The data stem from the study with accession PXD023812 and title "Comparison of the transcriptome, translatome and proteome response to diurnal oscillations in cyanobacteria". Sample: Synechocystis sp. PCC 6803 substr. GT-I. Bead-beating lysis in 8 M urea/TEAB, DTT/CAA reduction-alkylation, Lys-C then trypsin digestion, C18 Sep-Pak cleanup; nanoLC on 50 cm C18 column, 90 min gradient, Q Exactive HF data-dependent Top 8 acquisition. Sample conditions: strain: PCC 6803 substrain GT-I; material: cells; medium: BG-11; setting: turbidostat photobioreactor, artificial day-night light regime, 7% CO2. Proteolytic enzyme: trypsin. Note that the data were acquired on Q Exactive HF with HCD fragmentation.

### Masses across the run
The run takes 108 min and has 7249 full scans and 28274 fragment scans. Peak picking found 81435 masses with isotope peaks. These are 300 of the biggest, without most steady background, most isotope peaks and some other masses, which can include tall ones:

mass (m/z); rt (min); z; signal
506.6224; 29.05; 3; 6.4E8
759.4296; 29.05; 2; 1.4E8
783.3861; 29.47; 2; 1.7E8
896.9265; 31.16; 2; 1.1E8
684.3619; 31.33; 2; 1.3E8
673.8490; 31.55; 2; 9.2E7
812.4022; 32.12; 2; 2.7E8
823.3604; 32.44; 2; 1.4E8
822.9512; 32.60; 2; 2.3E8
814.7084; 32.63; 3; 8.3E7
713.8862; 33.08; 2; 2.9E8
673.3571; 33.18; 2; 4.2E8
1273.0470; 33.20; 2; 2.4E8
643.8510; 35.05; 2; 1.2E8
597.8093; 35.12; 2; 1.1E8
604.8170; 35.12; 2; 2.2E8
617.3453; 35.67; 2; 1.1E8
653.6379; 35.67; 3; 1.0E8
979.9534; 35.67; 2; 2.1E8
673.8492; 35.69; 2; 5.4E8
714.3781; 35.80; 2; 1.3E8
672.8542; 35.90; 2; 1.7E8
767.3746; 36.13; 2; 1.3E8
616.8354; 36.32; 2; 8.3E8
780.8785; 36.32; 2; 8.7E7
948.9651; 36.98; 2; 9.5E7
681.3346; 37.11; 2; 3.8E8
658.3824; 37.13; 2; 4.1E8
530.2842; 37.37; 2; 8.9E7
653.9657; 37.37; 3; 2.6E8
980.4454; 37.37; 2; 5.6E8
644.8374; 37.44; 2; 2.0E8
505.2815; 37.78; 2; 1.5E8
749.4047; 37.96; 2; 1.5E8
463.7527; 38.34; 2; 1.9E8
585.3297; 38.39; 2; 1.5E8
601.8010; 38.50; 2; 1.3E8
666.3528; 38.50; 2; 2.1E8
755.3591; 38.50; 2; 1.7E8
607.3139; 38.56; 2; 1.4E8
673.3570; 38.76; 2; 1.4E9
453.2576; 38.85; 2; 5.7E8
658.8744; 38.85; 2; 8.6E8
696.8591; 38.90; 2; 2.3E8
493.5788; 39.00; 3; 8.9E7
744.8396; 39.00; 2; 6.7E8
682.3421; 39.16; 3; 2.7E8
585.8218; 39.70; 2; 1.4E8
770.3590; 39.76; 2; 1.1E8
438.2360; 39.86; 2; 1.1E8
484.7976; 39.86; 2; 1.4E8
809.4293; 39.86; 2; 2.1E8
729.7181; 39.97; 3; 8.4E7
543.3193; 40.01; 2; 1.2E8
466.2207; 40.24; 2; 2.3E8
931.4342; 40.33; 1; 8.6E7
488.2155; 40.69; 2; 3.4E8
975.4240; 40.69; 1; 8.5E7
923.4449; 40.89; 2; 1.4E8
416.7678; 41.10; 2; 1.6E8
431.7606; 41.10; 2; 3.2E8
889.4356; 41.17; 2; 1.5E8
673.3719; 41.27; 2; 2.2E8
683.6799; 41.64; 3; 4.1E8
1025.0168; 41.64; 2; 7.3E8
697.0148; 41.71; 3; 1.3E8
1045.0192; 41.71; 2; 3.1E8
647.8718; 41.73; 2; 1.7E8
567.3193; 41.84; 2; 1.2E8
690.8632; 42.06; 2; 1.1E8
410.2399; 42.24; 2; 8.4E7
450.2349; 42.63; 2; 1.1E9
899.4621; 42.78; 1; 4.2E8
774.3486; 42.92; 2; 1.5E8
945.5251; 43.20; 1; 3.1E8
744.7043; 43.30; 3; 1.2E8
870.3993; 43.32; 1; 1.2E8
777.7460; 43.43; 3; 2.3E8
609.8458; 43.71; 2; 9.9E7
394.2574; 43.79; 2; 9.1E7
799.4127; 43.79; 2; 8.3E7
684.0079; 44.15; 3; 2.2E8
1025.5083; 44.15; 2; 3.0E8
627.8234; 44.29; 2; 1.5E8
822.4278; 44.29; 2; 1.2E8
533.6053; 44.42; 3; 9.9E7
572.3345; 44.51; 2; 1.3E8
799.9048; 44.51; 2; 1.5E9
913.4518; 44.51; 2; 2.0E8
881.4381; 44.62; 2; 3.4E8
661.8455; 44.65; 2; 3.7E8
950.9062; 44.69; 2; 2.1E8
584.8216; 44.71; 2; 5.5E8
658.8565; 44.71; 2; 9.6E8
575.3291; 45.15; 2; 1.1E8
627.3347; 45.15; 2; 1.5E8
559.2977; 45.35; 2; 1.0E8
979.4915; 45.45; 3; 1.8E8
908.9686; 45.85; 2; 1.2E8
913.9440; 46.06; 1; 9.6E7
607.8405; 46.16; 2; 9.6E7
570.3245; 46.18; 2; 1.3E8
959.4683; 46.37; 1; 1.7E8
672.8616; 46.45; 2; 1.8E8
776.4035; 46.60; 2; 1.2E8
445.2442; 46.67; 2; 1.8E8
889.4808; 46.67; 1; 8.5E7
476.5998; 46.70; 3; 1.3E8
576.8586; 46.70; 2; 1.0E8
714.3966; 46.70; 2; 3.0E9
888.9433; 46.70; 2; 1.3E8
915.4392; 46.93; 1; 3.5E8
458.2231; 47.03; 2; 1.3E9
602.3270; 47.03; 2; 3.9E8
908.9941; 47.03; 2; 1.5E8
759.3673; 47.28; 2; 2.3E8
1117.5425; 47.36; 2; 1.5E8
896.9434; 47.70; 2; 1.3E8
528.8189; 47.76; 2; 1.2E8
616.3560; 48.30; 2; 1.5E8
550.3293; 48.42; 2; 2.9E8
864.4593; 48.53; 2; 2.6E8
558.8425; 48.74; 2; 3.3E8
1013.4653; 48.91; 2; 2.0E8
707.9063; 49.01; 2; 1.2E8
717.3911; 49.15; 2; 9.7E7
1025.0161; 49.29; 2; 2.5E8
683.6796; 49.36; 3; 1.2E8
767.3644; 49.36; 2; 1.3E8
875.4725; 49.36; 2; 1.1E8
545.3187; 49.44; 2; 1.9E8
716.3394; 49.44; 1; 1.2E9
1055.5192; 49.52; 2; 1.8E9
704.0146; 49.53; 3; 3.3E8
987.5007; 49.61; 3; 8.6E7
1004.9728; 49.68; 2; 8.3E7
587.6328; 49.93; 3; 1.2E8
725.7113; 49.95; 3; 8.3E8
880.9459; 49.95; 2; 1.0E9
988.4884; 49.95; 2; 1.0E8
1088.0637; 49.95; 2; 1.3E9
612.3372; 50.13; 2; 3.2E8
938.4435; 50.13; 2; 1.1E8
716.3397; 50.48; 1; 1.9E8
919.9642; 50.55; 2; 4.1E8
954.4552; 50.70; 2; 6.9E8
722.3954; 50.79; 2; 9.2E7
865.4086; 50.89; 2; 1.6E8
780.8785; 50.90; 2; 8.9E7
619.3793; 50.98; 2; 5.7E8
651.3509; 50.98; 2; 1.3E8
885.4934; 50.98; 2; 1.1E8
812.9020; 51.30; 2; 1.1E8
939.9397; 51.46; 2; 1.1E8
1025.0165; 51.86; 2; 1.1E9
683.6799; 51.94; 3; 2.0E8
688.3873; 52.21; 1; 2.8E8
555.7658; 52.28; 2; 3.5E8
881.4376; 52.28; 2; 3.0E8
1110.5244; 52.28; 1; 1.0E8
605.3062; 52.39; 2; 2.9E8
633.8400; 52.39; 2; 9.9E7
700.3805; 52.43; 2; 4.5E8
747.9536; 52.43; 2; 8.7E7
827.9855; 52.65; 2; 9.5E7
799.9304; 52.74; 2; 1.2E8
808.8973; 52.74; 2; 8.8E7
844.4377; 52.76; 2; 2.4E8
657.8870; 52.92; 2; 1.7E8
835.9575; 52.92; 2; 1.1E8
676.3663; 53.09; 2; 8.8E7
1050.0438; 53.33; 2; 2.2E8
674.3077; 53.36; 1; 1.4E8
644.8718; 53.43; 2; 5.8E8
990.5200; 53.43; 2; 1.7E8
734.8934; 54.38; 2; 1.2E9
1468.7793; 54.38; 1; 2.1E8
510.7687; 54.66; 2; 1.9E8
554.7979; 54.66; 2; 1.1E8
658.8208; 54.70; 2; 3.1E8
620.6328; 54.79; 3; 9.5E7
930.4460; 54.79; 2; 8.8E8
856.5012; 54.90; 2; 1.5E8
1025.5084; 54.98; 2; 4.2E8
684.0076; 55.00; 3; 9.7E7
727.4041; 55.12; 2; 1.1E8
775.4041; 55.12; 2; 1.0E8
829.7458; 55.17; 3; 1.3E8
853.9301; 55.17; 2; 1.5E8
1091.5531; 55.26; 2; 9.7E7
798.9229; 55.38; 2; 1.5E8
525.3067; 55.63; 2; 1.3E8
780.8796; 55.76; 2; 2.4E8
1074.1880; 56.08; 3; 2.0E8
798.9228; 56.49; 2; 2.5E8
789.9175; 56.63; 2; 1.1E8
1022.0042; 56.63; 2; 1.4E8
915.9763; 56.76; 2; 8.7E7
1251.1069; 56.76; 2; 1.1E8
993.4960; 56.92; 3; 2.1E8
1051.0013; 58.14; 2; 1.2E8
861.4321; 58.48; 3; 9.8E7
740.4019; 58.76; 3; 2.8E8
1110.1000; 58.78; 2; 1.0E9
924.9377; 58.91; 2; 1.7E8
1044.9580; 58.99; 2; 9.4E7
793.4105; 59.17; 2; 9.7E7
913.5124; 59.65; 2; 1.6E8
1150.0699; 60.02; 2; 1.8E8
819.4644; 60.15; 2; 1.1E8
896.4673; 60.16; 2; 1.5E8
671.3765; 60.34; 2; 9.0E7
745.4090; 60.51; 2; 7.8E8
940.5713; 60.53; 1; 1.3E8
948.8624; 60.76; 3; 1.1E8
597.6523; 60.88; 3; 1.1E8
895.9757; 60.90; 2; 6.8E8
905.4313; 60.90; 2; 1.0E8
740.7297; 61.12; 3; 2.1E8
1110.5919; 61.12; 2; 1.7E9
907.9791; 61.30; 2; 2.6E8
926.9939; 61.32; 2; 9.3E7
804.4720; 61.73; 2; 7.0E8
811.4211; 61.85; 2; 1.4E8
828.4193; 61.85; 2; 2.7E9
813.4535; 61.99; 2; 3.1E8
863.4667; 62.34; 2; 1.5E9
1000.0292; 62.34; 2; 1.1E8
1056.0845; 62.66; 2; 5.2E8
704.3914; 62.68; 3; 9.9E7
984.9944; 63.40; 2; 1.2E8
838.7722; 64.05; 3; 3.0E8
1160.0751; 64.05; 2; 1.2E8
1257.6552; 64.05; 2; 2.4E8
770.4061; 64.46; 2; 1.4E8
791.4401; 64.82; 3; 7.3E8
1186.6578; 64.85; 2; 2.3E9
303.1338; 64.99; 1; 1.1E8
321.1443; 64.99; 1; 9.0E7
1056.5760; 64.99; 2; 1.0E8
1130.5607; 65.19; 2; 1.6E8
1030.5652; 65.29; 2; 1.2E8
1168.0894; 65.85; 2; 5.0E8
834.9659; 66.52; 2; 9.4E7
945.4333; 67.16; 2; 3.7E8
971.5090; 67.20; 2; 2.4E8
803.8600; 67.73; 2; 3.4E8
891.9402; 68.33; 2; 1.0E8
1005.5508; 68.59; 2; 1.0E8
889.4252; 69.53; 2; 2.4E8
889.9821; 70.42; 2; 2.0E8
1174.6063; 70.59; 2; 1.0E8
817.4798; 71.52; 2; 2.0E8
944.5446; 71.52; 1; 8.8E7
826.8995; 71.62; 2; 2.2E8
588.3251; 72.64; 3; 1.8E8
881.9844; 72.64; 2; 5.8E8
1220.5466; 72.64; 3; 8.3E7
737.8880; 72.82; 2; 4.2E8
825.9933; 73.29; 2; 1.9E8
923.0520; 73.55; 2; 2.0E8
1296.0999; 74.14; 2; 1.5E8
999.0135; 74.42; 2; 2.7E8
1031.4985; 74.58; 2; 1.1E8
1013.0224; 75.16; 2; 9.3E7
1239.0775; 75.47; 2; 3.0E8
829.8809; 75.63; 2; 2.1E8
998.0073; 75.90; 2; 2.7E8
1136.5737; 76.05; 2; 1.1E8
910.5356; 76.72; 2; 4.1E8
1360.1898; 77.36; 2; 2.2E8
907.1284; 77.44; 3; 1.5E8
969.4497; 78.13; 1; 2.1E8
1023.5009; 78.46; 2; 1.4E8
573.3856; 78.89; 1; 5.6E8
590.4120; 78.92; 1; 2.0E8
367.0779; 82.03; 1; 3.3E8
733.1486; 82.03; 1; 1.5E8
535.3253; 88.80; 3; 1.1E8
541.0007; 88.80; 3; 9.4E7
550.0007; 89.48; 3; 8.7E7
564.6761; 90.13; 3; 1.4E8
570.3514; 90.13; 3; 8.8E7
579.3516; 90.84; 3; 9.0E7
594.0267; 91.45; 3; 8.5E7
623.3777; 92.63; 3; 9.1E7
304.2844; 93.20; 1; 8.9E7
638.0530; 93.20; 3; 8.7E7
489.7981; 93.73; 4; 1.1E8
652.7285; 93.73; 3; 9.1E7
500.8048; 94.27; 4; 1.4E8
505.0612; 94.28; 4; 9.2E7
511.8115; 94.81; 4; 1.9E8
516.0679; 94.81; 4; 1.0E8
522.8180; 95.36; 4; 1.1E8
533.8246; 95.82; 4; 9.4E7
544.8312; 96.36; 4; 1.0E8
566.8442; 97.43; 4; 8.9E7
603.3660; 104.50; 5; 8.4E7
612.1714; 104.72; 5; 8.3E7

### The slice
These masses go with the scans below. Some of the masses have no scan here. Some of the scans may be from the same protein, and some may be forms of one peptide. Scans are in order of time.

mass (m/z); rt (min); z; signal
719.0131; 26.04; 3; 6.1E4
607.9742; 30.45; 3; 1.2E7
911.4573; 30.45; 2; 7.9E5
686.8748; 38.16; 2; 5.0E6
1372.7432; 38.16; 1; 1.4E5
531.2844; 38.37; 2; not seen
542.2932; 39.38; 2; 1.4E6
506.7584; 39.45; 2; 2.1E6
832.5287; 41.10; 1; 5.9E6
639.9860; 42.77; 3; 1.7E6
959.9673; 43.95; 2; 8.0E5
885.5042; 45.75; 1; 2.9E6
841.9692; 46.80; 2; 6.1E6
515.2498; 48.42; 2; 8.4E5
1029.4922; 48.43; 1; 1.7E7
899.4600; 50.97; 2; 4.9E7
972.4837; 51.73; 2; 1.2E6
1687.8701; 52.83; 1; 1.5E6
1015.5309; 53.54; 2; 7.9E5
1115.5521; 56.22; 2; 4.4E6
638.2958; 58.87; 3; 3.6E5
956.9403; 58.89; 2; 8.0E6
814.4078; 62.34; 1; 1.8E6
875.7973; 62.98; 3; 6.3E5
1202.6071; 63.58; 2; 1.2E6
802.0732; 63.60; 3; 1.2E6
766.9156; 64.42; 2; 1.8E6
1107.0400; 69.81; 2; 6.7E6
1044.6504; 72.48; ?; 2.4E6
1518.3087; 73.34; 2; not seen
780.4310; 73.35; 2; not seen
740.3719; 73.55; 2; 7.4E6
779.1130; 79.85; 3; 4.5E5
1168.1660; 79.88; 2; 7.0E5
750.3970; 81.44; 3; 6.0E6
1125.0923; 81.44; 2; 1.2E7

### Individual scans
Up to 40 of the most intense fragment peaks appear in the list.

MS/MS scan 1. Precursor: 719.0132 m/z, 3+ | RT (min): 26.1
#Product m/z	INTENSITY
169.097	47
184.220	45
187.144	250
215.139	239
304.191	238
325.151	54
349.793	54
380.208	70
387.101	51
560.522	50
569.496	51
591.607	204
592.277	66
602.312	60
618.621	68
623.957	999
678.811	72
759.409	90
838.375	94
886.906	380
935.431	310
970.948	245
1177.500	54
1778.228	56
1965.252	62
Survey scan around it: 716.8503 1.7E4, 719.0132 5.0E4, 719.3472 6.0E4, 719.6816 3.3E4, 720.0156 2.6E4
Candidate: TLAPPSSPETDGQN(deam)TTERPR
Posterior probability: 0.85
Could also be: another sequence or form (prob. 0.15)
Protein: Penicillin-binding protein 1A (ponA, Q55683)
Fragment assignments:
* 759.409 = y6
* 380.208 = y6(2+)
* 838.375 = y15(2+)
* 886.906 = y16(2+) +P
* 935.431 = y17(2+) +P
* 623.957 = y17(3+)
* 970.948 = y18(2+) +A
* 215.139 = b2 +TL
* 187.144 = a2
* 169.097 = int(AP)

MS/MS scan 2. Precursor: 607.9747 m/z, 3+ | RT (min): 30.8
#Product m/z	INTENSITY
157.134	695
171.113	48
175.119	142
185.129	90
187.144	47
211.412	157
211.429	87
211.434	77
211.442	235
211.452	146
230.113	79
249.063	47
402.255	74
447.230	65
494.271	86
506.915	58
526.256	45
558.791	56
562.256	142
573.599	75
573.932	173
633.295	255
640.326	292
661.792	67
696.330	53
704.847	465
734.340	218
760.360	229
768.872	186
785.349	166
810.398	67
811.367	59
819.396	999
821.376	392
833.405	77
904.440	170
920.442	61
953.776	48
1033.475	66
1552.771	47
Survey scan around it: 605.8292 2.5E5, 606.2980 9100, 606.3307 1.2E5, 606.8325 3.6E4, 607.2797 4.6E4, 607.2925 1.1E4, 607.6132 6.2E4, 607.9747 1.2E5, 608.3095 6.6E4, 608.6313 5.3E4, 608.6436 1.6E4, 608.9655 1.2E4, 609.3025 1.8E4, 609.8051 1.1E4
Candidate: AITQEYEQQITDARR
Posterior probability: 0.99
Could also be: none
Protein: ATP synthase subunit b' (atpF2, P27183)
Fragment assignments:
* 175.119 = y1 +R
* 402.255 = y3 +AR
* 494.271 = y8(2+)
* 558.791 = y9(2+) +E
* 640.326 = y10(2+) +Y
* 704.847 = y11(2+) +E
* 768.872 = y12(2+) +Q
* 819.396 = y13(2+) +T
* 185.129 = b2 +AI
* 696.330 = y11-NH3(2+)
* 760.360 = y12-NH3(2+)
* 810.398 = y13-H2O(2+)
* 526.256 = b5-NH3
* 157.134 = a2
* 230.113 = int(TQ)

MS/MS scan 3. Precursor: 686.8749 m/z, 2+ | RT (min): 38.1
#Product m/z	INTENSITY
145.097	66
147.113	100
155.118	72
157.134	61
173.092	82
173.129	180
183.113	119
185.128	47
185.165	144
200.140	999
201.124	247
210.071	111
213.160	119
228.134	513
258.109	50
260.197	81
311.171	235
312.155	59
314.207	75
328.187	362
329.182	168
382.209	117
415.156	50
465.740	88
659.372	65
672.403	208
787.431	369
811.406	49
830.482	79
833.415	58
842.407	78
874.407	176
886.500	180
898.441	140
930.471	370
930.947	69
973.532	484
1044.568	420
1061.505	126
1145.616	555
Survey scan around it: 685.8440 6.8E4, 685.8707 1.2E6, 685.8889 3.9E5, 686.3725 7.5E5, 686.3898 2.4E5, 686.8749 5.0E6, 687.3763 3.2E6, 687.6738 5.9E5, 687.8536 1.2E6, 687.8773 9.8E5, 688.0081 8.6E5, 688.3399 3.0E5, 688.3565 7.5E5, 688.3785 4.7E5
Candidate: NLTASVDGNQILK
Posterior probability: 0.99
Could also be: none
Protein: Probable ATP-dependent transporter slr0075 (slr0075, Q55791)
Fragment assignments:
* 147.113 = y1 +K
* 260.197 = y2 +L
* 672.403 = y6
* 787.431 = y7 +D
* 886.500 = y8 +V
* 973.532 = y9 +S
* 1044.568 = y10 +A
* 1145.616 = y11 +T
* 228.134 = b2 +NL
* 329.182 = b3 +T
* 311.171 = b3-H2O
* 312.155 = b3-NH3
* 382.209 = b4-H2O
* 200.140 = a2
* 145.097 = int(TA-CO)
* 173.092 = int(TA)
* 415.156 = int(DGNQ)

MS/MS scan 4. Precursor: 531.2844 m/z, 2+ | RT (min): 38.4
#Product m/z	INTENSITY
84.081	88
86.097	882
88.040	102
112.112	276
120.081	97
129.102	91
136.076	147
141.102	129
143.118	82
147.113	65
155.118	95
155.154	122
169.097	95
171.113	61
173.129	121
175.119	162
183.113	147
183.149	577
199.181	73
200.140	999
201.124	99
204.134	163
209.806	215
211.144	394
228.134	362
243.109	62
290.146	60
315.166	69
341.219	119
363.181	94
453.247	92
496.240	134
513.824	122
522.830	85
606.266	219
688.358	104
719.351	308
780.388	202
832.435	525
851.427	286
Candidate: (+26)-IAAGNIYEGK
Posterior probability: 0.85
Could also be: another sequence or form (prob. 0.15)
Protein: Small ribosomal subunit protein bS1B (rps1b, P74142)
Fragment assignments:
* 147.113 = y1 +K
* 204.134 = y2 +G
* 496.240 = y4 +YE
* 780.388 = y7 +GNI
* 851.427 = y8 +A
* 211.144 = b2 +(+26)-IA
* 453.247 = b5 +AGN
* 129.102 = y1-H2O
* 315.166 = y3-H2O
* 112.112 = a1
* 183.149 = a2
* 200.140 = int(NI-CO)
* 228.134 = int(NI)
* 243.109 = int(AGN)
* 84.081 = K-NH3 immonium
* 86.097 = L/I immonium
* 136.076 = Y immonium

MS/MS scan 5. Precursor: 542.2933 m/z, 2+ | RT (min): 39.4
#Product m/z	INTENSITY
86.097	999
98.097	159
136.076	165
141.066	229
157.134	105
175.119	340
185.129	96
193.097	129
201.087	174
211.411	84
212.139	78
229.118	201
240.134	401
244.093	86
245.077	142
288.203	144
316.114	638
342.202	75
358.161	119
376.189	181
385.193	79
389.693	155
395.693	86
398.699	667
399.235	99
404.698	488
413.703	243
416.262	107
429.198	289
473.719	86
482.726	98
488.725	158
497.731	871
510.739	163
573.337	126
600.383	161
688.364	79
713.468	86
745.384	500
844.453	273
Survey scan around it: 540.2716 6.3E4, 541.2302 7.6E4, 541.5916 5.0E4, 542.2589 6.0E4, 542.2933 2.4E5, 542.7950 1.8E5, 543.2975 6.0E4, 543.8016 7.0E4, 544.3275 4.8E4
Candidate: (+26)-GGVVGDVEGLR
Posterior probability: 0.80
Could also be: another sequence or form (prob. 0.20)
Protein: Small ribosomal subunit protein bS1B (rps1b, P74142), if the peptide is right
Fragment assignments:
* 175.119 = y1 +R
* 288.203 = y2 +L
* 573.337 = y5 +VEG
* 688.364 = y6 +D
* 745.384 = y7 +G
* 844.453 = y8 +V
* 141.066 = b2 +(+26)-GG
* 240.134 = b3 +V
* 212.139 = a3
* 86.097 = L/I immonium

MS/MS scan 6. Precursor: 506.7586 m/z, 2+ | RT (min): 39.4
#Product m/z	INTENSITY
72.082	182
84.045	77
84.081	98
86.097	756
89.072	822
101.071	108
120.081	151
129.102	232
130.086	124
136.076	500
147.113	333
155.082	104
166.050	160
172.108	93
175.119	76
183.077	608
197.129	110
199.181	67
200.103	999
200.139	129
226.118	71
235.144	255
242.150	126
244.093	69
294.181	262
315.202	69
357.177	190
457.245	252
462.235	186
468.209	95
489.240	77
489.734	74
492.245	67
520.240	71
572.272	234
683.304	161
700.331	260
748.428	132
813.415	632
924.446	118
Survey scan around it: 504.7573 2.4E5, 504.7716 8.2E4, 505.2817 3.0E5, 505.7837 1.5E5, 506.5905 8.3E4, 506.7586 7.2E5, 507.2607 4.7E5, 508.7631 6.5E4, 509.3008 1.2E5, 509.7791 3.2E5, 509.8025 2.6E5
Candidate: AQLQDYFK
Posterior probability: 0.99
Could also be: none
Protein: Soluble lytic transglycosylase (slt, Q55476)
Fragment assignments:
* 147.113 = y1 +K
* 294.181 = y2 +F
* 457.245 = y3 +Y
* 572.272 = y4 +D
* 700.331 = y5 +Q
* 813.415 = y6 +L
* 200.103 = b2 +AQ
* 129.102 = y1-H2O
* 130.086 = y1-NH3
* 683.304 = y5-NH3
* 924.446 = y7-NH3
* 462.235 = y7-H2O(2+)
* 183.077 = b2-NH3
* 172.108 = a2
* 242.150 = int(QL)
* 244.093 = int(QD)
* 357.177 = int(LQD)
* 520.240 = int(LQDY)
* 84.045 = Q-NH3 immonium
* 84.081 = K-NH3 immonium
* 86.097 = L/I immonium
* 101.071 = Q immonium
* 120.081 = F immonium
* 136.076 = Y immonium

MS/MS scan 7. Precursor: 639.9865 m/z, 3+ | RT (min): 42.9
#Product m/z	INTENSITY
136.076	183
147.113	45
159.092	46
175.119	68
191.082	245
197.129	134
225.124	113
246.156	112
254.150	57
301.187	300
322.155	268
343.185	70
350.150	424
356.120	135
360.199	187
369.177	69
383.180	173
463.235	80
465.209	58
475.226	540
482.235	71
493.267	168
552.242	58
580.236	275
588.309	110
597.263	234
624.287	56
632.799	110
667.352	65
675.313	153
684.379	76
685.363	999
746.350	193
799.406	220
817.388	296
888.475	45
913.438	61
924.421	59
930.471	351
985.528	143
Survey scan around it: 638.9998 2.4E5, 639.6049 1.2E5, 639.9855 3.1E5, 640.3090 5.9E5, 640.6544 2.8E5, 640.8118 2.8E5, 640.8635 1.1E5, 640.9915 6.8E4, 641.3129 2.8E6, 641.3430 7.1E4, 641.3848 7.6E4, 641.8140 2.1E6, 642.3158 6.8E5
Candidate: LAEGYVQGDPEDVAIVDK
Posterior probability: 0.60
Could also be: another sequence or form (prob. 0.40)
Protein: Sll1762 protein (sll1762, P73643), if the peptide is right
Fragment assignments:
* 147.113 = y1 +K
* 888.475 = y8
* 985.528 = y9 +P
* 493.267 = y9(2+)
* 136.076 = Y immonium

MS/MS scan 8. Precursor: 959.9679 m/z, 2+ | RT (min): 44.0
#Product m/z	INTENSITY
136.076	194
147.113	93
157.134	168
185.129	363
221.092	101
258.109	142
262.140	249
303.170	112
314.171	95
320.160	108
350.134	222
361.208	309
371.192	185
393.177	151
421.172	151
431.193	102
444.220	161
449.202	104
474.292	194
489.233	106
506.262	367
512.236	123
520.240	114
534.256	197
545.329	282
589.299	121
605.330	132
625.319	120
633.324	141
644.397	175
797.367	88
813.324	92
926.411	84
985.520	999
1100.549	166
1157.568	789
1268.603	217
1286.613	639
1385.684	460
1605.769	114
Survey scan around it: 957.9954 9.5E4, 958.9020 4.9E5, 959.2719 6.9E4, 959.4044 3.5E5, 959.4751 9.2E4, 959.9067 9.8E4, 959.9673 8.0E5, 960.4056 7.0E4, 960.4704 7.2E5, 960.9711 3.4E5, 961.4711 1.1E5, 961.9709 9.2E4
Candidate: LAEGYVQ(deam)GDPEDVAIVDK
Posterior probability: 0.99
Could also be: none
Protein: Sll1762 protein (sll1762, P73643)
Fragment assignments:
* 147.113 = y1 +K
* 262.140 = y2 +D
* 361.208 = y3 +V
* 474.292 = y4 +I
* 545.329 = y5 +A
* 644.397 = y6 +V
* 985.520 = y9 +PED
* 1100.549 = y10 +D
* 1157.568 = y11 +G
* 1286.613 = y12 +Q(deam)
* 1385.684 = y13 +V
* 1605.769 = y15 +GY
* 185.129 = b2 +LA
* 314.171 = b3 +E
* 371.192 = b4 +G
* 534.256 = b5 +Y
* 633.324 = b6 +V
* 1268.603 = y12-H2O
* 157.134 = a2
* 506.262 = a5
* 605.330 = a6
* 221.092 = int(GY)
* 258.109 = int(AEG)
* 320.160 = int(GYV)
* 350.134 = int(EGY)
* 421.172 = int(AEGY)
* 449.202 = int(EGYV)
* 512.236 = int(PEDVA)
* 625.319 = int(PEDVAI)
* 136.076 = Y immonium

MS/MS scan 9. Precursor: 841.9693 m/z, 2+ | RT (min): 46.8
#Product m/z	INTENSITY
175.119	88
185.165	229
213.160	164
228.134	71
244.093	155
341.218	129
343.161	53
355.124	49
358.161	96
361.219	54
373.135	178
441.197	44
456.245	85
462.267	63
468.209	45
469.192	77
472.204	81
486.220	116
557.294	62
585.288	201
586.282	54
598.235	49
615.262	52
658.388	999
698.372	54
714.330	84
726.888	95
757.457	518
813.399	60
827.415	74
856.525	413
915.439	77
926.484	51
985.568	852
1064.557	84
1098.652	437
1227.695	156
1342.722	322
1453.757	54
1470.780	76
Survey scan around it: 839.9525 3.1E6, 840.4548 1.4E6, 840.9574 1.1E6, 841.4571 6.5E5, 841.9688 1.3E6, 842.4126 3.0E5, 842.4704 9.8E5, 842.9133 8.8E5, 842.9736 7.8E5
Candidate: IVQN(deam)EIEVVPVTSVR
Posterior probability: 0.99
Could also be: none
Protein: Sll1762 protein (sll1762, P73643)
Fragment assignments:
* 175.119 = y1 +R
* 361.219 = y3 +SV
* 462.267 = y4 +T
* 658.388 = y6 +PV
* 757.457 = y7 +V
* 856.525 = y8 +V
* 985.568 = y9 +E
* 1098.652 = y10 +I
* 1227.695 = y11 +E
* 1342.722 = y12 +N(deam)
* 1470.780 = y13 +Q
* 213.160 = b2 +IV
* 341.218 = b3 +Q
* 456.245 = b4 +N(deam)
* 585.288 = b5 +E
* 698.372 = b6 +I
* 827.415 = b7 +E
* 926.484 = b8 +V
* 1453.757 = y13-NH3
* 726.888 = y13-H2O(2+)
* 185.165 = a2
* 557.294 = a5
* 228.134 = int(VQ)
* 244.093 = int(QN(deam))
* 343.161 = int(VQN(deam))
* 355.124 = int(QN(deam)E-H2O)
* 358.161 = int(N(deam)EI)
* 373.135 = int(QN(deam)E)
* 472.204 = int(VQN(deam)E)
* 486.220 = int(QN(deam)EI)

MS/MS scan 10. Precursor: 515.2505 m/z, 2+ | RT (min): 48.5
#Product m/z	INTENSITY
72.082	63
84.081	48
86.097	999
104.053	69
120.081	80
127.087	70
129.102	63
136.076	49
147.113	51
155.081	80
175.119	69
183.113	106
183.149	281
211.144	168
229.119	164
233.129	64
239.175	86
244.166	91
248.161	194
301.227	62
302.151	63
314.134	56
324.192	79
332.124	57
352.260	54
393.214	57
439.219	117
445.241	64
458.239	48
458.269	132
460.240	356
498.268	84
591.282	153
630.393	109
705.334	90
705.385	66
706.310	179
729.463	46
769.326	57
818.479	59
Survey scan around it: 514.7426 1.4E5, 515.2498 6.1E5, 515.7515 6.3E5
Candidate: (pyro)-QVLDMPDTK
Posterior probability: 0.99
Could also be: none
Protein: Sll1762 protein (sll1762, P73643)
Fragment assignments:
* 147.113 = y1 +K
* 248.161 = y2 +T
* 460.240 = y4 +PD
* 591.282 = y5 +M
* 706.310 = y6 +D
* 324.192 = b3 +(pyro)-QVL
* 439.219 = b4 +D
* 129.102 = y1-H2O
* 183.113 = a2
* 229.119 = int(LD)
* 314.134 = int(PDT)
* 72.082 = V immonium
* 84.081 = K-NH3 immonium
* 86.097 = L/I immonium
* 104.053 = M immonium

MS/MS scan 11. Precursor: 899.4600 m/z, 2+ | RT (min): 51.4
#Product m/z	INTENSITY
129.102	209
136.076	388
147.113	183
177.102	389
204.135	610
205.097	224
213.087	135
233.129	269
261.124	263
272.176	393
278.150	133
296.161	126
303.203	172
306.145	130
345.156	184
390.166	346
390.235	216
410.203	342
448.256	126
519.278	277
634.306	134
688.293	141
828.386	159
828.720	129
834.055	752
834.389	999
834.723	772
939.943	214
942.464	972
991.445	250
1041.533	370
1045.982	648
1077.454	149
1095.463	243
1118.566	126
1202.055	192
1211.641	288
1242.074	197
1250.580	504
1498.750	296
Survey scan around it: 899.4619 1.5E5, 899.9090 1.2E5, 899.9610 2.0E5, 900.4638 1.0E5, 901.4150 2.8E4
Candidate: WIGTEGIVPVDNDNLR
Posterior probability: 0.90
Could also be: none
Protein: Sll1762 protein (sll1762, P73643)
Fragment assignments:
* 942.464 = y8
* 1041.533 = y9 +V
* 1211.641 = y11 +GI
* 1498.750 = y14 +GTE
* 828.386 = y7-NH3
* 272.176 = a2

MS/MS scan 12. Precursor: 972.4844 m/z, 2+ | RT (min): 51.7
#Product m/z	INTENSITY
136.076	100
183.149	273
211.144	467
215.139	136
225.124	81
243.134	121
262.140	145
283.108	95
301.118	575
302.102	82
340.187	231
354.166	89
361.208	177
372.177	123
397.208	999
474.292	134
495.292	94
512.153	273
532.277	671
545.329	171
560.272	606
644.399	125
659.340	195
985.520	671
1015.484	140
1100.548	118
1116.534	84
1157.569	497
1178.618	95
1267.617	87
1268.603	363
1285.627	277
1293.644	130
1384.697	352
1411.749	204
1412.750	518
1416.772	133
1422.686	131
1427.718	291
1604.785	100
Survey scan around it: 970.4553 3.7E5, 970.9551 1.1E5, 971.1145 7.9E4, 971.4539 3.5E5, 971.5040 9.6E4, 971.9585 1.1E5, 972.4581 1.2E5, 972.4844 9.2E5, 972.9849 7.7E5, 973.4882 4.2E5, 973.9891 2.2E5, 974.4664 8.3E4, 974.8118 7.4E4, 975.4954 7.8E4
Against scan 8, this peptide measures about 25.03 Da heavier. Recurring here: that scan's y2, y3, y4, y5, y6, y9, y10 and y11.
Candidate: (+26)-LAEGYVQGDPEDVAIVDK
Posterior probability: 0.90
Could also be: none
Protein: Sll1762 protein (sll1762, P73643)
Fragment assignments:
* 262.140 = y2 +DK
* 361.208 = y3 +V
* 474.292 = y4 +I
* 545.329 = y5 +A
* 644.399 = y6 +V
* 985.520 = y9 +PED
* 1100.548 = y10 +D
* 1157.569 = y11 +G
* 1285.627 = y12 +Q
* 1384.697 = y13 +V
* 1604.785 = y15 +GY
* 211.144 = b2 +(+26)-LA
* 340.187 = b3 +E
* 397.208 = b4 +G
* 560.272 = b5 +Y
* 659.340 = b6 +V
* 1267.617 = y12-H2O
* 1268.603 = y12-NH3
* 183.149 = a2
* 532.277 = a5
* 136.076 = Y immonium

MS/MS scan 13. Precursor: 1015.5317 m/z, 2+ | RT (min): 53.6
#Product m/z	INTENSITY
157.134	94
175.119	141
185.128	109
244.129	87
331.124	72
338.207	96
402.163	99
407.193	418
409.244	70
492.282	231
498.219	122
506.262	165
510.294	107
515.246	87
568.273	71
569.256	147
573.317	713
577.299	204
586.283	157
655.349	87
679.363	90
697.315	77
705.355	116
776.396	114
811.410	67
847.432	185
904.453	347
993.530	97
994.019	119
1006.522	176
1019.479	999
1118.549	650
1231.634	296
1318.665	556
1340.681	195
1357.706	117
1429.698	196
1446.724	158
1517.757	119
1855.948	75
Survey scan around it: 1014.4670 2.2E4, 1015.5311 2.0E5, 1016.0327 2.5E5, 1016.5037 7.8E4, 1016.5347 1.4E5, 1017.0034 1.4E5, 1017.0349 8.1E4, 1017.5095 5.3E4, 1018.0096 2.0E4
Candidate: (pyro)-QLIATYPDSEETALALRR
Posterior probability: 0.90
Could also be: none
Protein: Soluble lytic transglycosylase (slt, Q55476)
Fragment assignments:
* 175.119 = y1 +R
* 573.317 = y10(2+)
* 1357.706 = y12 +PD
* 679.363 = y12(2+)
* 811.410 = y14(2+) +TY
* 338.207 = b3 +(pyro)-QLI
* 409.244 = b4 +A
* 510.294 = b5 +T
* 1855.948 = b17
* 1340.681 = y12-NH3
* 492.282 = b5-H2O
* 655.349 = b6-H2O
* 1006.522 = p-H2O(2+)

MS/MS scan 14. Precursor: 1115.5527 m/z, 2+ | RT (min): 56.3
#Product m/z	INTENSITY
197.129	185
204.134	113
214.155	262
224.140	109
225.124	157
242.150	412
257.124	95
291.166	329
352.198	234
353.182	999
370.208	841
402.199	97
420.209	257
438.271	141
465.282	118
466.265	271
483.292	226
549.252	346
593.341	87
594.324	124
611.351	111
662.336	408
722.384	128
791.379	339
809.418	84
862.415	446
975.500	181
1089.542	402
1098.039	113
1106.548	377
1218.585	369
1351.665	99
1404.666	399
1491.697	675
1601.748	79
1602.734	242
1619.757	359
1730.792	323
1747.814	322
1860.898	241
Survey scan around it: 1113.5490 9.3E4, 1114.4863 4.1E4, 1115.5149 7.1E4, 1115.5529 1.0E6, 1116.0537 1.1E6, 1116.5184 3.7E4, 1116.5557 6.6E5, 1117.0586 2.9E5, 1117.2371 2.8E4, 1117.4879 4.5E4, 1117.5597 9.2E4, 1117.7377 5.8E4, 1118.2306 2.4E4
Candidate: QLQIQQSWENLAELEESGK
Posterior probability: 0.99
Could also be: none
Protein: Small ribosomal subunit protein bS1B (rps1b, P74142)
Fragment assignments:
* 204.134 = y2 +GK
* 291.166 = y3 +S
* 420.209 = y4 +E
* 549.252 = y5 +E
* 662.336 = y6 +L
* 791.379 = y7 +E
* 862.415 = y8 +A
* 975.500 = y9 +L
* 1089.542 = y10 +N
* 1218.585 = y11 +E
* 1404.666 = y12 +W
* 1491.697 = y13 +S
* 1619.757 = y14 +Q
* 1747.814 = y15 +Q
* 1860.898 = y16 +I
* 242.150 = b2 +QL
* 370.208 = b3 +Q
* 483.292 = b4 +I
* 611.351 = b5 +Q
* 402.199 = y4-H2O
* 1601.748 = y14-H2O
* 1602.734 = y14-NH3
* 1730.792 = y15-NH3
* 224.140 = b2-H2O
* 225.124 = b2-NH3
* 352.198 = b3-H2O
* 353.182 = b3-NH3
* 465.282 = b4-H2O
* 466.265 = b4-NH3
* 593.341 = b5-H2O
* 594.324 = b5-NH3
* 722.384 = b6-NH3
* 809.418 = b7-NH3
* 1351.665 = b11-NH3
* 214.155 = a2
* 1106.548 = p-H2O(2+)
* 257.124 = int(QQ)

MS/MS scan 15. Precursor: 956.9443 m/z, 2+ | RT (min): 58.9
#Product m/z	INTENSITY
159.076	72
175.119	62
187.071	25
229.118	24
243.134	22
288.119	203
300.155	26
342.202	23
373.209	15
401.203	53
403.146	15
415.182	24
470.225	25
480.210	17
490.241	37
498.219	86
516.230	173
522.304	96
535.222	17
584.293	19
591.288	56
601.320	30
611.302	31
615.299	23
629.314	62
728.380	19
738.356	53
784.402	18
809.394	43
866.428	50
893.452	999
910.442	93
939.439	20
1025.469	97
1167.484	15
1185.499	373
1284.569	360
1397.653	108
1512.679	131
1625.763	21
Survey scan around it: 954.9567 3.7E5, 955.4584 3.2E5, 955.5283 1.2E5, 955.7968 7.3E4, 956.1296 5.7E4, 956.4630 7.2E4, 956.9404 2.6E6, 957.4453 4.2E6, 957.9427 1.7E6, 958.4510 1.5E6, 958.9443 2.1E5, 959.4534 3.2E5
Candidate: TGELDIVC(cam)DTAFTWER
Posterior probability: 0.99
Could also be: none
Protein: Sll1762 protein (sll1762, P73643)
Fragment assignments:
* 175.119 = y1 +R
* 490.241 = y3 +WE
* 591.288 = y4 +T
* 738.356 = y5 +F
* 809.394 = y6 +A
* 910.442 = y7 +T
* 1025.469 = y8 +D
* 1185.499 = y9 +C(cam)
* 1284.569 = y10 +V
* 1397.653 = y11 +I
* 1512.679 = y12 +D
* 1625.763 = y13 +L
* 159.076 = b2 +TG
* 288.119 = b3 +E
* 401.203 = b4 +L
* 516.230 = b5 +D
* 629.314 = b6 +I
* 728.380 = b7 +V
* 1167.484 = y9-H2O
* 498.219 = b5-H2O
* 611.302 = b6-H2O
* 373.209 = a4
* 601.320 = a6
* 187.071 = int(GE)
* 229.118 = int(LD)
* 243.134 = int(EL)
* 300.155 = int(GEL)
* 342.202 = int(LDI)
* 415.182 = int(GELD)

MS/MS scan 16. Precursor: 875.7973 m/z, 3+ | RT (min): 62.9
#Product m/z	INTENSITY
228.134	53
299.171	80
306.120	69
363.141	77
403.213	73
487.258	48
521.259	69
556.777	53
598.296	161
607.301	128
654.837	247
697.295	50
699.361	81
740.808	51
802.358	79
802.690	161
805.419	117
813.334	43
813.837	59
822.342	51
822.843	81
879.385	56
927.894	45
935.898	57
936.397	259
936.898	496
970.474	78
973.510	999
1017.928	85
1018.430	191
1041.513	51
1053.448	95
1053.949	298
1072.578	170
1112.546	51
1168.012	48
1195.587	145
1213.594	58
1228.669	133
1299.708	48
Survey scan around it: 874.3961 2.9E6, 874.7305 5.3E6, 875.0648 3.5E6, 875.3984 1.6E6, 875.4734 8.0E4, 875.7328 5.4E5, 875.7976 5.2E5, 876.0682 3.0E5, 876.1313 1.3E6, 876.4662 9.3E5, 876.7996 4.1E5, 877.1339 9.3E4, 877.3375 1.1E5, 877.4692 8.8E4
Candidate: TPEELTLGEAATLAGVVPAPSVYSPR
Posterior probability: 0.90
Could also be: none
Protein: Penicillin-binding protein 1A (ponA, Q55683)
Fragment assignments:
* 805.419 = y7
* 403.213 = y7(2+)
* 973.510 = y9 +PA
* 487.258 = y9(2+)
* 1072.578 = y10 +V
* 1228.669 = y12 +GV
* 1299.708 = y13 +A
* 970.474 = b9
* 1041.513 = b10 +A
* 1112.546 = b11 +A
* 1213.594 = b12 +T
* 1195.587 = b12-H2O
* 228.134 = int(AGV)

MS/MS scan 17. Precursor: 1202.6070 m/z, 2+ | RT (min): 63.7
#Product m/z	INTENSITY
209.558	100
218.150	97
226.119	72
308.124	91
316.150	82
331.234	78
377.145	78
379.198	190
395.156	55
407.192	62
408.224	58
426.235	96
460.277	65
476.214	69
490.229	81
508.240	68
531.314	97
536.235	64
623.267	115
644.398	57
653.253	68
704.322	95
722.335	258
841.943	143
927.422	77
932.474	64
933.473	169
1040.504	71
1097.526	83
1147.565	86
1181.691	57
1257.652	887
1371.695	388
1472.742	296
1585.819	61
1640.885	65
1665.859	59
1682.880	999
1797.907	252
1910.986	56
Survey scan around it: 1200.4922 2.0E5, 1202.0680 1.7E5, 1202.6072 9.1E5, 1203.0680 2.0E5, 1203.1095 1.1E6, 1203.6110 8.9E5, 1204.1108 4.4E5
Candidate: VSGYSLDPLTNPNLC(cam)ELAEIAK
Posterior probability: 0.99
Could also be: none
Protein: CDP-glucose-4,6-dehydratase (rfbG, P72886)
Fragment assignments:
* 218.150 = y2 +AK
* 331.234 = y3 +I
* 460.277 = y4 +E
* 531.314 = y5 +A
* 644.398 = y6 +L
* 933.473 = y8 +C(cam)E
* 1257.652 = y11 +PNL
* 1371.695 = y12 +N
* 1472.742 = y13 +T
* 1585.819 = y14 +L
* 1682.880 = y15 +P
* 841.943 = y15(2+)
* 1797.907 = y16 +D
* 1910.986 = y17 +L
* 407.192 = b4
* 722.335 = b7 +SLD
* 932.474 = b9 +PL
* 1147.565 = b11 +TN
* 1665.859 = y15-NH3
* 226.119 = b3-H2O
* 476.214 = b5-H2O
* 704.322 = b7-H2O
* 379.198 = a4
* 308.124 = int(SGY)
* 316.150 = int(SLD)
* 395.156 = int(SGYS)
* 426.235 = int(PLTN)

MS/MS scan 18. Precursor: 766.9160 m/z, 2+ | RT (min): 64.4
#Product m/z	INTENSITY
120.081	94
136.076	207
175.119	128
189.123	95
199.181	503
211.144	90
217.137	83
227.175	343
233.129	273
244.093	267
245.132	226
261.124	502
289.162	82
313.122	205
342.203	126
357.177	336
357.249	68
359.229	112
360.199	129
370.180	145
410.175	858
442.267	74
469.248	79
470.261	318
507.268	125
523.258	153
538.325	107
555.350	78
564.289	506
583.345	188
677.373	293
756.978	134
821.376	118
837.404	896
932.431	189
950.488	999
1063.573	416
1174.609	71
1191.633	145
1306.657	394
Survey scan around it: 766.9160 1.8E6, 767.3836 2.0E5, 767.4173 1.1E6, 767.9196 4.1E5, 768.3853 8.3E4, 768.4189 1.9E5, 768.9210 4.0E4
Candidate: LLDQLLC(cam)LGFANR
Posterior probability: 0.99
Could also be: none
Protein: Ribosomal RNA small subunit methyltransferase A (rsmA, P72666)
Fragment assignments:
* 175.119 = y1 +R
* 289.162 = y2 +N
* 360.199 = y3 +A
* 507.268 = y4 +F
* 564.289 = y5 +G
* 677.373 = y6 +L
* 837.404 = y7 +C(cam)
* 950.488 = y8 +L
* 1063.573 = y9 +L
* 1191.633 = y10 +Q
* 1306.657 = y11 +D
* 227.175 = b2 +LL
* 342.203 = b3 +D
* 470.261 = b4 +Q
* 583.345 = b5 +L
* 1174.609 = y10-NH3
* 199.181 = a2
* 442.267 = a4
* 555.350 = a5
* 244.093 = int(DQ)
* 357.177 = int(LDQ)
* 120.081 = F immonium

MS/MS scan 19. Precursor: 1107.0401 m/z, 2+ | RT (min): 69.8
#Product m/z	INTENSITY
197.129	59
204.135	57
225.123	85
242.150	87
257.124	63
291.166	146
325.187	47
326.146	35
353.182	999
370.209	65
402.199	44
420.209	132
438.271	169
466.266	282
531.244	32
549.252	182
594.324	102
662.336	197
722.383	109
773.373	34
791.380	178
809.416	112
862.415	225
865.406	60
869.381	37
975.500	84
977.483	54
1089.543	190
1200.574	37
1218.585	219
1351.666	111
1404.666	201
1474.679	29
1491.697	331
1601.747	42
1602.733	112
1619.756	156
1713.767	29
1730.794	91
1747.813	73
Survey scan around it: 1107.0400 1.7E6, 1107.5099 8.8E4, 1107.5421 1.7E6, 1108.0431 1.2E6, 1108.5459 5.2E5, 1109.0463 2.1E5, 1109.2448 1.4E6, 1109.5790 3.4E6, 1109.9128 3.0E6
Against scan 14, this peptide measures about 17.03 Da lighter. The peaks in common include scan 14's y8, y9, y10, y11, y12, y13, y14 and y15. Shifted by that mass: scan 14's b2 to 225.123, b3 to 353.182, b4 to 466.266, b5 to 594.324.
Candidate: (pyro)-QLQIQQSWENLAELEESGK
Posterior probability: 0.99
Could also be: none
Protein: Small ribosomal subunit protein bS1B (rps1b, P74142)
Fragment assignments:
* 204.135 = y2 +GK
* 291.166 = y3 +S
* 420.209 = y4 +E
* 549.252 = y5 +E
* 662.336 = y6 +L
* 791.380 = y7 +E
* 862.415 = y8 +A
* 975.500 = y9 +L
* 1089.543 = y10 +N
* 1218.585 = y11 +E
* 1404.666 = y12 +W
* 1491.697 = y13 +S
* 1619.756 = y14 +Q
* 1747.813 = y15 +Q
* 225.123 = b2 +(pyro)-QL
* 353.182 = b3 +Q
* 466.266 = b4 +I
* 594.324 = b5 +Q
* 722.383 = b6 +Q
* 809.416 = b7 +S
* 1351.666 = b11
* 402.199 = y4-H2O
* 531.244 = y5-H2O
* 773.373 = y7-H2O
* 1200.574 = y11-H2O
* 1474.679 = y13-NH3
* 1601.747 = y14-H2O
* 1602.733 = y14-NH3
* 1730.794 = y15-NH3
* 865.406 = y15-H2O(2+)
* 977.483 = b8-H2O
* 197.129 = a2
* 325.187 = a3
* 438.271 = a4
* 242.150 = int(LQ)
* 257.124 = int(QQ)
* 370.209 = int(QIQ)

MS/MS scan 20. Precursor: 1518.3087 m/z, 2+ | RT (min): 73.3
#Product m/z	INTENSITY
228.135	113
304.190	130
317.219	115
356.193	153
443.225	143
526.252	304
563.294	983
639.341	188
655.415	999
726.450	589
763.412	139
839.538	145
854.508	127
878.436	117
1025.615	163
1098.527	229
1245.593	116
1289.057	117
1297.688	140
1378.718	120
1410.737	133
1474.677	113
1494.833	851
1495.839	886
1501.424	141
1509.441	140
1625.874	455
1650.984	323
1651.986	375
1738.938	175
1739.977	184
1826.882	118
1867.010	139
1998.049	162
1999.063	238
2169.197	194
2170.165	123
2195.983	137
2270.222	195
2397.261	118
Candidate: NIQSPVGATGLMQIMPATAEWIAPQIGLK
Posterior probability: 0.99
Could also be: none
Protein: Soluble lytic transglycosylase (slt, Q55476)
Fragment assignments:
* 317.219 = y3 +GLK
* 655.415 = y6 +PQI
* 726.450 = y7 +A
* 839.538 = y8 +I
* 1025.615 = y9 +W
* 1494.833 = y14
* 1625.874 = y15 +M
* 1738.938 = y16 +I
* 1867.010 = y17 +Q
* 1998.049 = y18 +M
* 2397.261 = y23
* 228.135 = b2 +NI
* 356.193 = b3 +Q
* 443.225 = b4 +S
* 639.341 = b6 +PV
* 1410.737 = b14
* 1495.839 = y14 iso1
* 1999.063 = y18 iso1

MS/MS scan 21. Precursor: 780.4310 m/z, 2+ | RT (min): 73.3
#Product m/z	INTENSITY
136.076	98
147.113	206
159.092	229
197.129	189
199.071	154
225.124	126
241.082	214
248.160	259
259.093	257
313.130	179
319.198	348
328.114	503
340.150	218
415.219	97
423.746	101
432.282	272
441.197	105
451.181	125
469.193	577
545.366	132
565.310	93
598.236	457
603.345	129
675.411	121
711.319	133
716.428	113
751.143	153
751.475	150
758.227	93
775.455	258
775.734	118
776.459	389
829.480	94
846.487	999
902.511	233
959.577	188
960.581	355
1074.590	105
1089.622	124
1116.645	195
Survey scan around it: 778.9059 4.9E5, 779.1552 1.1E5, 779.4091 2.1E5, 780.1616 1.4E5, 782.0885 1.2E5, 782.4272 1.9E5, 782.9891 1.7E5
Candidate: GSWLTLWLSQLGAK
Posterior probability: 0.90
Could also be: none
Protein: CDP-glucose-4,6-dehydratase (rfbG, P72886)
Fragment assignments:
* 147.113 = y1 +K
* 603.345 = y6
* 716.428 = y7 +L
* 902.511 = y8 +W
* 1116.645 = y10 +TL
* 313.130 = b3-H2O
* 159.092 = W immonium

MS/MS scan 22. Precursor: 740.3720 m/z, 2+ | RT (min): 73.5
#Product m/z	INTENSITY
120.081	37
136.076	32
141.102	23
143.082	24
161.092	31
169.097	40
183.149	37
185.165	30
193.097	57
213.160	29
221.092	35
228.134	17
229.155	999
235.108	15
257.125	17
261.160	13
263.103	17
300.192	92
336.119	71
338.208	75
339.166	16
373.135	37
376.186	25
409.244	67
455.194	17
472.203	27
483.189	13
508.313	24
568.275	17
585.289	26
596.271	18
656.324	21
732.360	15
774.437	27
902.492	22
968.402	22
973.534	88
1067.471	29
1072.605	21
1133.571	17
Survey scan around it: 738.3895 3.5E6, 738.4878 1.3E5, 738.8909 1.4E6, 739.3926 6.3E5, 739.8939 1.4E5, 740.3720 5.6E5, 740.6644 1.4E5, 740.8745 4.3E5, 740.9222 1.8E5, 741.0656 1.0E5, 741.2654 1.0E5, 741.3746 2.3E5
Candidate: GYDFLDEQVLAPI
Posterior probability: 0.99
Could also be: none
Protein: Probable ATP-dependent transporter slr0075 (slr0075, Q55791)
Fragment assignments:
* 229.155 = y2 +PI
* 300.192 = y3 +A
* 221.092 = b2 +GY
* 336.119 = b3 +D
* 483.189 = b4 +F
* 596.271 = b5 +L
* 968.402 = b8 +DEQ
* 1067.471 = b9 +V
* 193.097 = a2
* 455.194 = a4
* 568.275 = a5
* 141.102 = int(AP-CO)
* 169.097 = int(AP)
* 185.165 = int(VL-CO)
* 213.160 = int(VL)
* 228.134 = int(QV)
* 235.108 = int(DF-CO)
* 261.160 = int(FL)
* 263.103 = int(DF)
* 373.135 = int(DEQ)
* 376.186 = int(DFL)
* 472.203 = int(DEQV)
* 120.081 = F immonium
* 136.076 = Y immonium

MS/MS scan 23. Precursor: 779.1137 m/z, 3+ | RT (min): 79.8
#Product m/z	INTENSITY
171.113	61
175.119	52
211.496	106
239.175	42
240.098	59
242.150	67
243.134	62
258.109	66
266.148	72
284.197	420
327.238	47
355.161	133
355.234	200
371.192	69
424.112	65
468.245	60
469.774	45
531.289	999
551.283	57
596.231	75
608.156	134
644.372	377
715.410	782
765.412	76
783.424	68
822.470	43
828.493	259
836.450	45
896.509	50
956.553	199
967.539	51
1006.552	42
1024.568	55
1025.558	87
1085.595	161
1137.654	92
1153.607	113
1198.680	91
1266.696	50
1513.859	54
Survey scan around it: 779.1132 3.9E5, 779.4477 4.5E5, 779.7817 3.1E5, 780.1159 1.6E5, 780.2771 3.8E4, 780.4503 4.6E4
Candidate: GLIAPEQLTTLLEQLALPSTAR
Posterior probability: 0.99
Could also be: none
Protein: Ribosomal RNA small subunit methyltransferase A (rsmA, P72666)
Fragment assignments:
* 175.119 = y1 +R
* 531.289 = y5
* 266.148 = y5(2+)
* 644.372 = y6 +L
* 715.410 = y7 +A
* 828.493 = y8 +L
* 956.553 = y9 +Q
* 1085.595 = y10 +E
* 1198.680 = y11 +L
* 1513.859 = y14 +TTL
* 171.113 = b2 +GL
* 284.197 = b3 +I
* 355.234 = b4 +A
* 822.470 = b8
* 1024.568 = b10 +TT
* 1137.654 = b11 +L
* 469.774 = y9-H2O(2+)
* 1006.552 = b10-H2O
* 327.238 = a4
* 240.098 = int(EQ-H2O)
* 242.150 = int(QL)
* 243.134 = int(LE)
* 258.109 = int(EQ)
* 355.161 = int(PEQ)
* 371.192 = int(EQL)
* 468.245 = int(PEQL)

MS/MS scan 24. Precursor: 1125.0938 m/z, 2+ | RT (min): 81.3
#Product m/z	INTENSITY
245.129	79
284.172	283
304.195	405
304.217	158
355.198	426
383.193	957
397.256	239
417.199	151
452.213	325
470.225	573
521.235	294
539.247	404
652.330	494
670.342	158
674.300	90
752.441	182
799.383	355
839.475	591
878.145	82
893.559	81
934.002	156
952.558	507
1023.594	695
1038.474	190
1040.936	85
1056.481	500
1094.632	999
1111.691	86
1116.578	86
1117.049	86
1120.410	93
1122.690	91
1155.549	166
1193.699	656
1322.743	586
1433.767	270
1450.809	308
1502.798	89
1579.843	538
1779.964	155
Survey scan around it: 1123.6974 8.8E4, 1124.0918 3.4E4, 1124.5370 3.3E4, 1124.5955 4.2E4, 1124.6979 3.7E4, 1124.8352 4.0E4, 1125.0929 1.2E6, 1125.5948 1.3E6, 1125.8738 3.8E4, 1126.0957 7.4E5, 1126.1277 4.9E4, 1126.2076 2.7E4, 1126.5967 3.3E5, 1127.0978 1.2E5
Candidate: (pyro)-QSALSSLEQEVAALSNQILHK
Posterior probability: 0.99
Could also be: none
Protein: ATP synthase subunit b' (atpF2, P27183)
Fragment assignments:
* 284.172 = y2 +HK
* 397.256 = y3 +L
* 752.441 = y6 +NQI
* 839.475 = y7 +S
* 952.558 = y8 +L
* 1023.594 = y9 +A
* 1094.632 = y10 +A
* 1193.699 = y11 +V
* 1322.743 = y12 +E
* 1450.809 = y13 +Q
* 1579.843 = y14 +E
* 1779.964 = y16 +SL
* 934.002 = y17(2+) +S
* 383.193 = b4
* 470.225 = b5 +S
* 670.342 = b7 +SL
* 799.383 = b8 +E
* 1056.481 = b10 +QE
* 1155.549 = b11 +V
* 1433.767 = y13-NH3
* 452.213 = b5-H2O
* 539.247 = b6-H2O
* 652.330 = b7-H2O
* 1038.474 = b10-H2O
* 355.198 = a4
* 1116.578 = p-NH3(2+)
* 417.199 = int(SSLE)

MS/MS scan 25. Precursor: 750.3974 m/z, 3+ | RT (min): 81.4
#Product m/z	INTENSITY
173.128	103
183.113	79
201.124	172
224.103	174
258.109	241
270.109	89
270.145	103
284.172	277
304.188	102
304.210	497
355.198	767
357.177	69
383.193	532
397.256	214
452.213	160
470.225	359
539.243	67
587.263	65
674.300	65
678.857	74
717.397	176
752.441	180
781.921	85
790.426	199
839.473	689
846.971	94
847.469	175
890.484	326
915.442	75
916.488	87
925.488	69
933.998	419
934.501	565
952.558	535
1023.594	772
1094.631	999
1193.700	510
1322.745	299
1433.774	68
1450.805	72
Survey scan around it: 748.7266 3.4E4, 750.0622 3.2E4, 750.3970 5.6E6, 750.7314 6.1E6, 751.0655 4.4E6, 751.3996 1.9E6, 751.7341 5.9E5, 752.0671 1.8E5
Same neutral mass as scan 24, in a different charge state and at about the same time. Shared peaks include that scan's y7, y8, y9, y10, y11, y12, y13 and y17(2+).
Candidate: (pyro)-QSALSSLEQEVAALSNQILHK
Posterior probability: 0.99
Could also be: none
Protein: ATP synthase subunit b' (atpF2, P27183)
Fragment assignments:
* 284.172 = y2 +HK
* 397.256 = y3 +L
* 752.441 = y6 +NQI
* 839.473 = y7 +S
* 952.558 = y8 +L
* 1023.594 = y9 +A
* 1094.631 = y10 +A
* 1193.700 = y11 +V
* 1322.745 = y12 +E
* 1450.805 = y13 +Q
* 790.426 = y14(2+) +E
* 846.971 = y15(2+) +L
* 890.484 = y16(2+) +S
* 933.998 = y17(2+) +S
* 270.109 = b3 +(pyro)-QSA
* 383.193 = b4 +L
* 470.225 = b5 +S
* 1433.774 = y13-NH3
* 717.397 = y13-NH3(2+)
* 925.488 = y17-NH3(2+)
* 452.213 = b5-H2O
* 539.243 = b6-H2O
* 355.198 = a4
* 173.128 = int(LS-CO)
* 183.113 = int(LS-H2O)
* 201.124 = int(LS)
* 258.109 = int(EQ)
* 357.177 = int(QEV)
* 847.469 = y15(2+) iso1
* 934.501 = y17(2+) iso1

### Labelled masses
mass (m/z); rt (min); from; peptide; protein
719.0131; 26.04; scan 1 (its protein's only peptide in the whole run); TLAPPSSPETDGQN(deam)TTERPR; ponA (rests on one peptide)
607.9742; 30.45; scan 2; AITQEYEQQITDARR; atpF2
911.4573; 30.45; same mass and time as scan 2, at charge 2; AITQEYEQQITDARR; atpF2
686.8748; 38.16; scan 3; NLTASVDGNQILK; slr0075
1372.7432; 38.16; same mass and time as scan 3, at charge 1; NLTASVDGNQILK; slr0075
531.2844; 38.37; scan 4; (+26)-IAAGNIYEGK; rps1b
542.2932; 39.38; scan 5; (+26)-GGVVGDVEGLR (uncertain); rps1b, if the peptide is right
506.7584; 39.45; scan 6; AQLQDYFK; slt
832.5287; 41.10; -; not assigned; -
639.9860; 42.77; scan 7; LAEGYVQGDPEDVAIVDK (uncertain); Sll1762 protein (P73643), if the peptide is right
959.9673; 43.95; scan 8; LAEGYVQ(deam)GDPEDVAIVDK; Sll1762 protein (P73643)
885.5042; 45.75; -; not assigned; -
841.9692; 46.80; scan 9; IVQN(deam)EIEVVPVTSVR; Sll1762 protein (P73643)
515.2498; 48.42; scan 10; (pyro)-QVLDMPDTK; Sll1762 protein (P73643)
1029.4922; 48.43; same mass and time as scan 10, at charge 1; (pyro)-QVLDMPDTK; Sll1762 protein (P73643)
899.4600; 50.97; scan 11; WIGTEGIVPVDNDNLR; Sll1762 protein (P73643)
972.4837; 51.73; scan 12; (+26)-LAEGYVQGDPEDVAIVDK; Sll1762 protein (P73643)
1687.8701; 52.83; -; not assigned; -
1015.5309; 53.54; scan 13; (pyro)-QLIATYPDSEETALALRR; slt
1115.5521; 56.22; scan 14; QLQIQQSWENLAELEESGK; rps1b
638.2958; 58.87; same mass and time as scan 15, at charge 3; TGELDIVC(cam)DTAFTWER; Sll1762 protein (P73643)
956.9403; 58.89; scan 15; TGELDIVC(cam)DTAFTWER; Sll1762 protein (P73643)
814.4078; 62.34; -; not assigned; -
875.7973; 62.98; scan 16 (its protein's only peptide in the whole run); TPEELTLGEAATLAGVVPAPSVYSPR; ponA (rests on one peptide)
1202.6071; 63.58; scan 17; VSGYSLDPLTNPNLC(cam)ELAEIAK; rfbG
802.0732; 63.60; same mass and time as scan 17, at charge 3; VSGYSLDPLTNPNLC(cam)ELAEIAK; rfbG
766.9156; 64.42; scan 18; LLDQLLC(cam)LGFANR; rsmA
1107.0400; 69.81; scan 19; (pyro)-QLQIQQSWENLAELEESGK; rps1b
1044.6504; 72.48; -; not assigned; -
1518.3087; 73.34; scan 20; NIQSPVGATGLMQIMPATAEWIAPQIGLK; slt
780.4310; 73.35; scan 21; GSWLTLWLSQLGAK; rfbG
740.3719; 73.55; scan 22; GYDFLDEQVLAPI; slr0075
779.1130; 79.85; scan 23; GLIAPEQLTTLLEQLALPSTAR; rsmA
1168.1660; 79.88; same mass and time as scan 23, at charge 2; GLIAPEQLTTLLEQLALPSTAR; rsmA
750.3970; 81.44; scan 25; (pyro)-QSALSSLEQEVAALSNQILHK; atpF2
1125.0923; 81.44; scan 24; (pyro)-QSALSSLEQEVAALSNQILHK; atpF2

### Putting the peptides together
- Scans 1 and 16: 2 peptides of Penicillin-binding protein 1A (ponA, Q55683). These scans cover residues 368-393 and 802-821 of its 885 residues.
- Scans 2, 24 and 25: 2 peptides of ATP synthase subunit b' (atpF2, P27183). These scans cover residues 57-71 and 115-135 of its 143 residues.
- Scans 3 and 22: 2 peptides of Probable ATP-dependent transporter slr0075 (slr0075, Q55791). These scans cover residues 10-22 and 244-256 of its 256 residues.
- Scans 4, 14 and 19: 2 peptides of Small ribosomal subunit protein bS1B (rps1b, P74142). These scans cover residues 99-117 and 191-200 of its 305 residues. Scan 5 may belong here too.
- Scans 6, 13 and 20: 3 peptides of Soluble lytic transglycosylase (slt, Q55476). These scans cover residues 15-22, 407-424 and 720-748 of its 847 residues.
- Scans 8, 9, 10, 11, 12 and 15: 5 peptides of Sll1762 protein (sll1762, P73643). These scans cover residues 182-197, 247-261, 287-295 and 329-362 of its 382 residues. Scan 7 may belong here too.
- Scans 17 and 21: 2 peptides of CDP-glucose-4,6-dehydratase (rfbG, P72886). These scans cover residues 22-57 of its 360 residues.
- Scans 18 and 23: 2 peptides of Ribosomal RNA small subunit methyltransferase A (rsmA, P72666). These scans cover residues 218-230 and 240-261 of its 284 residues.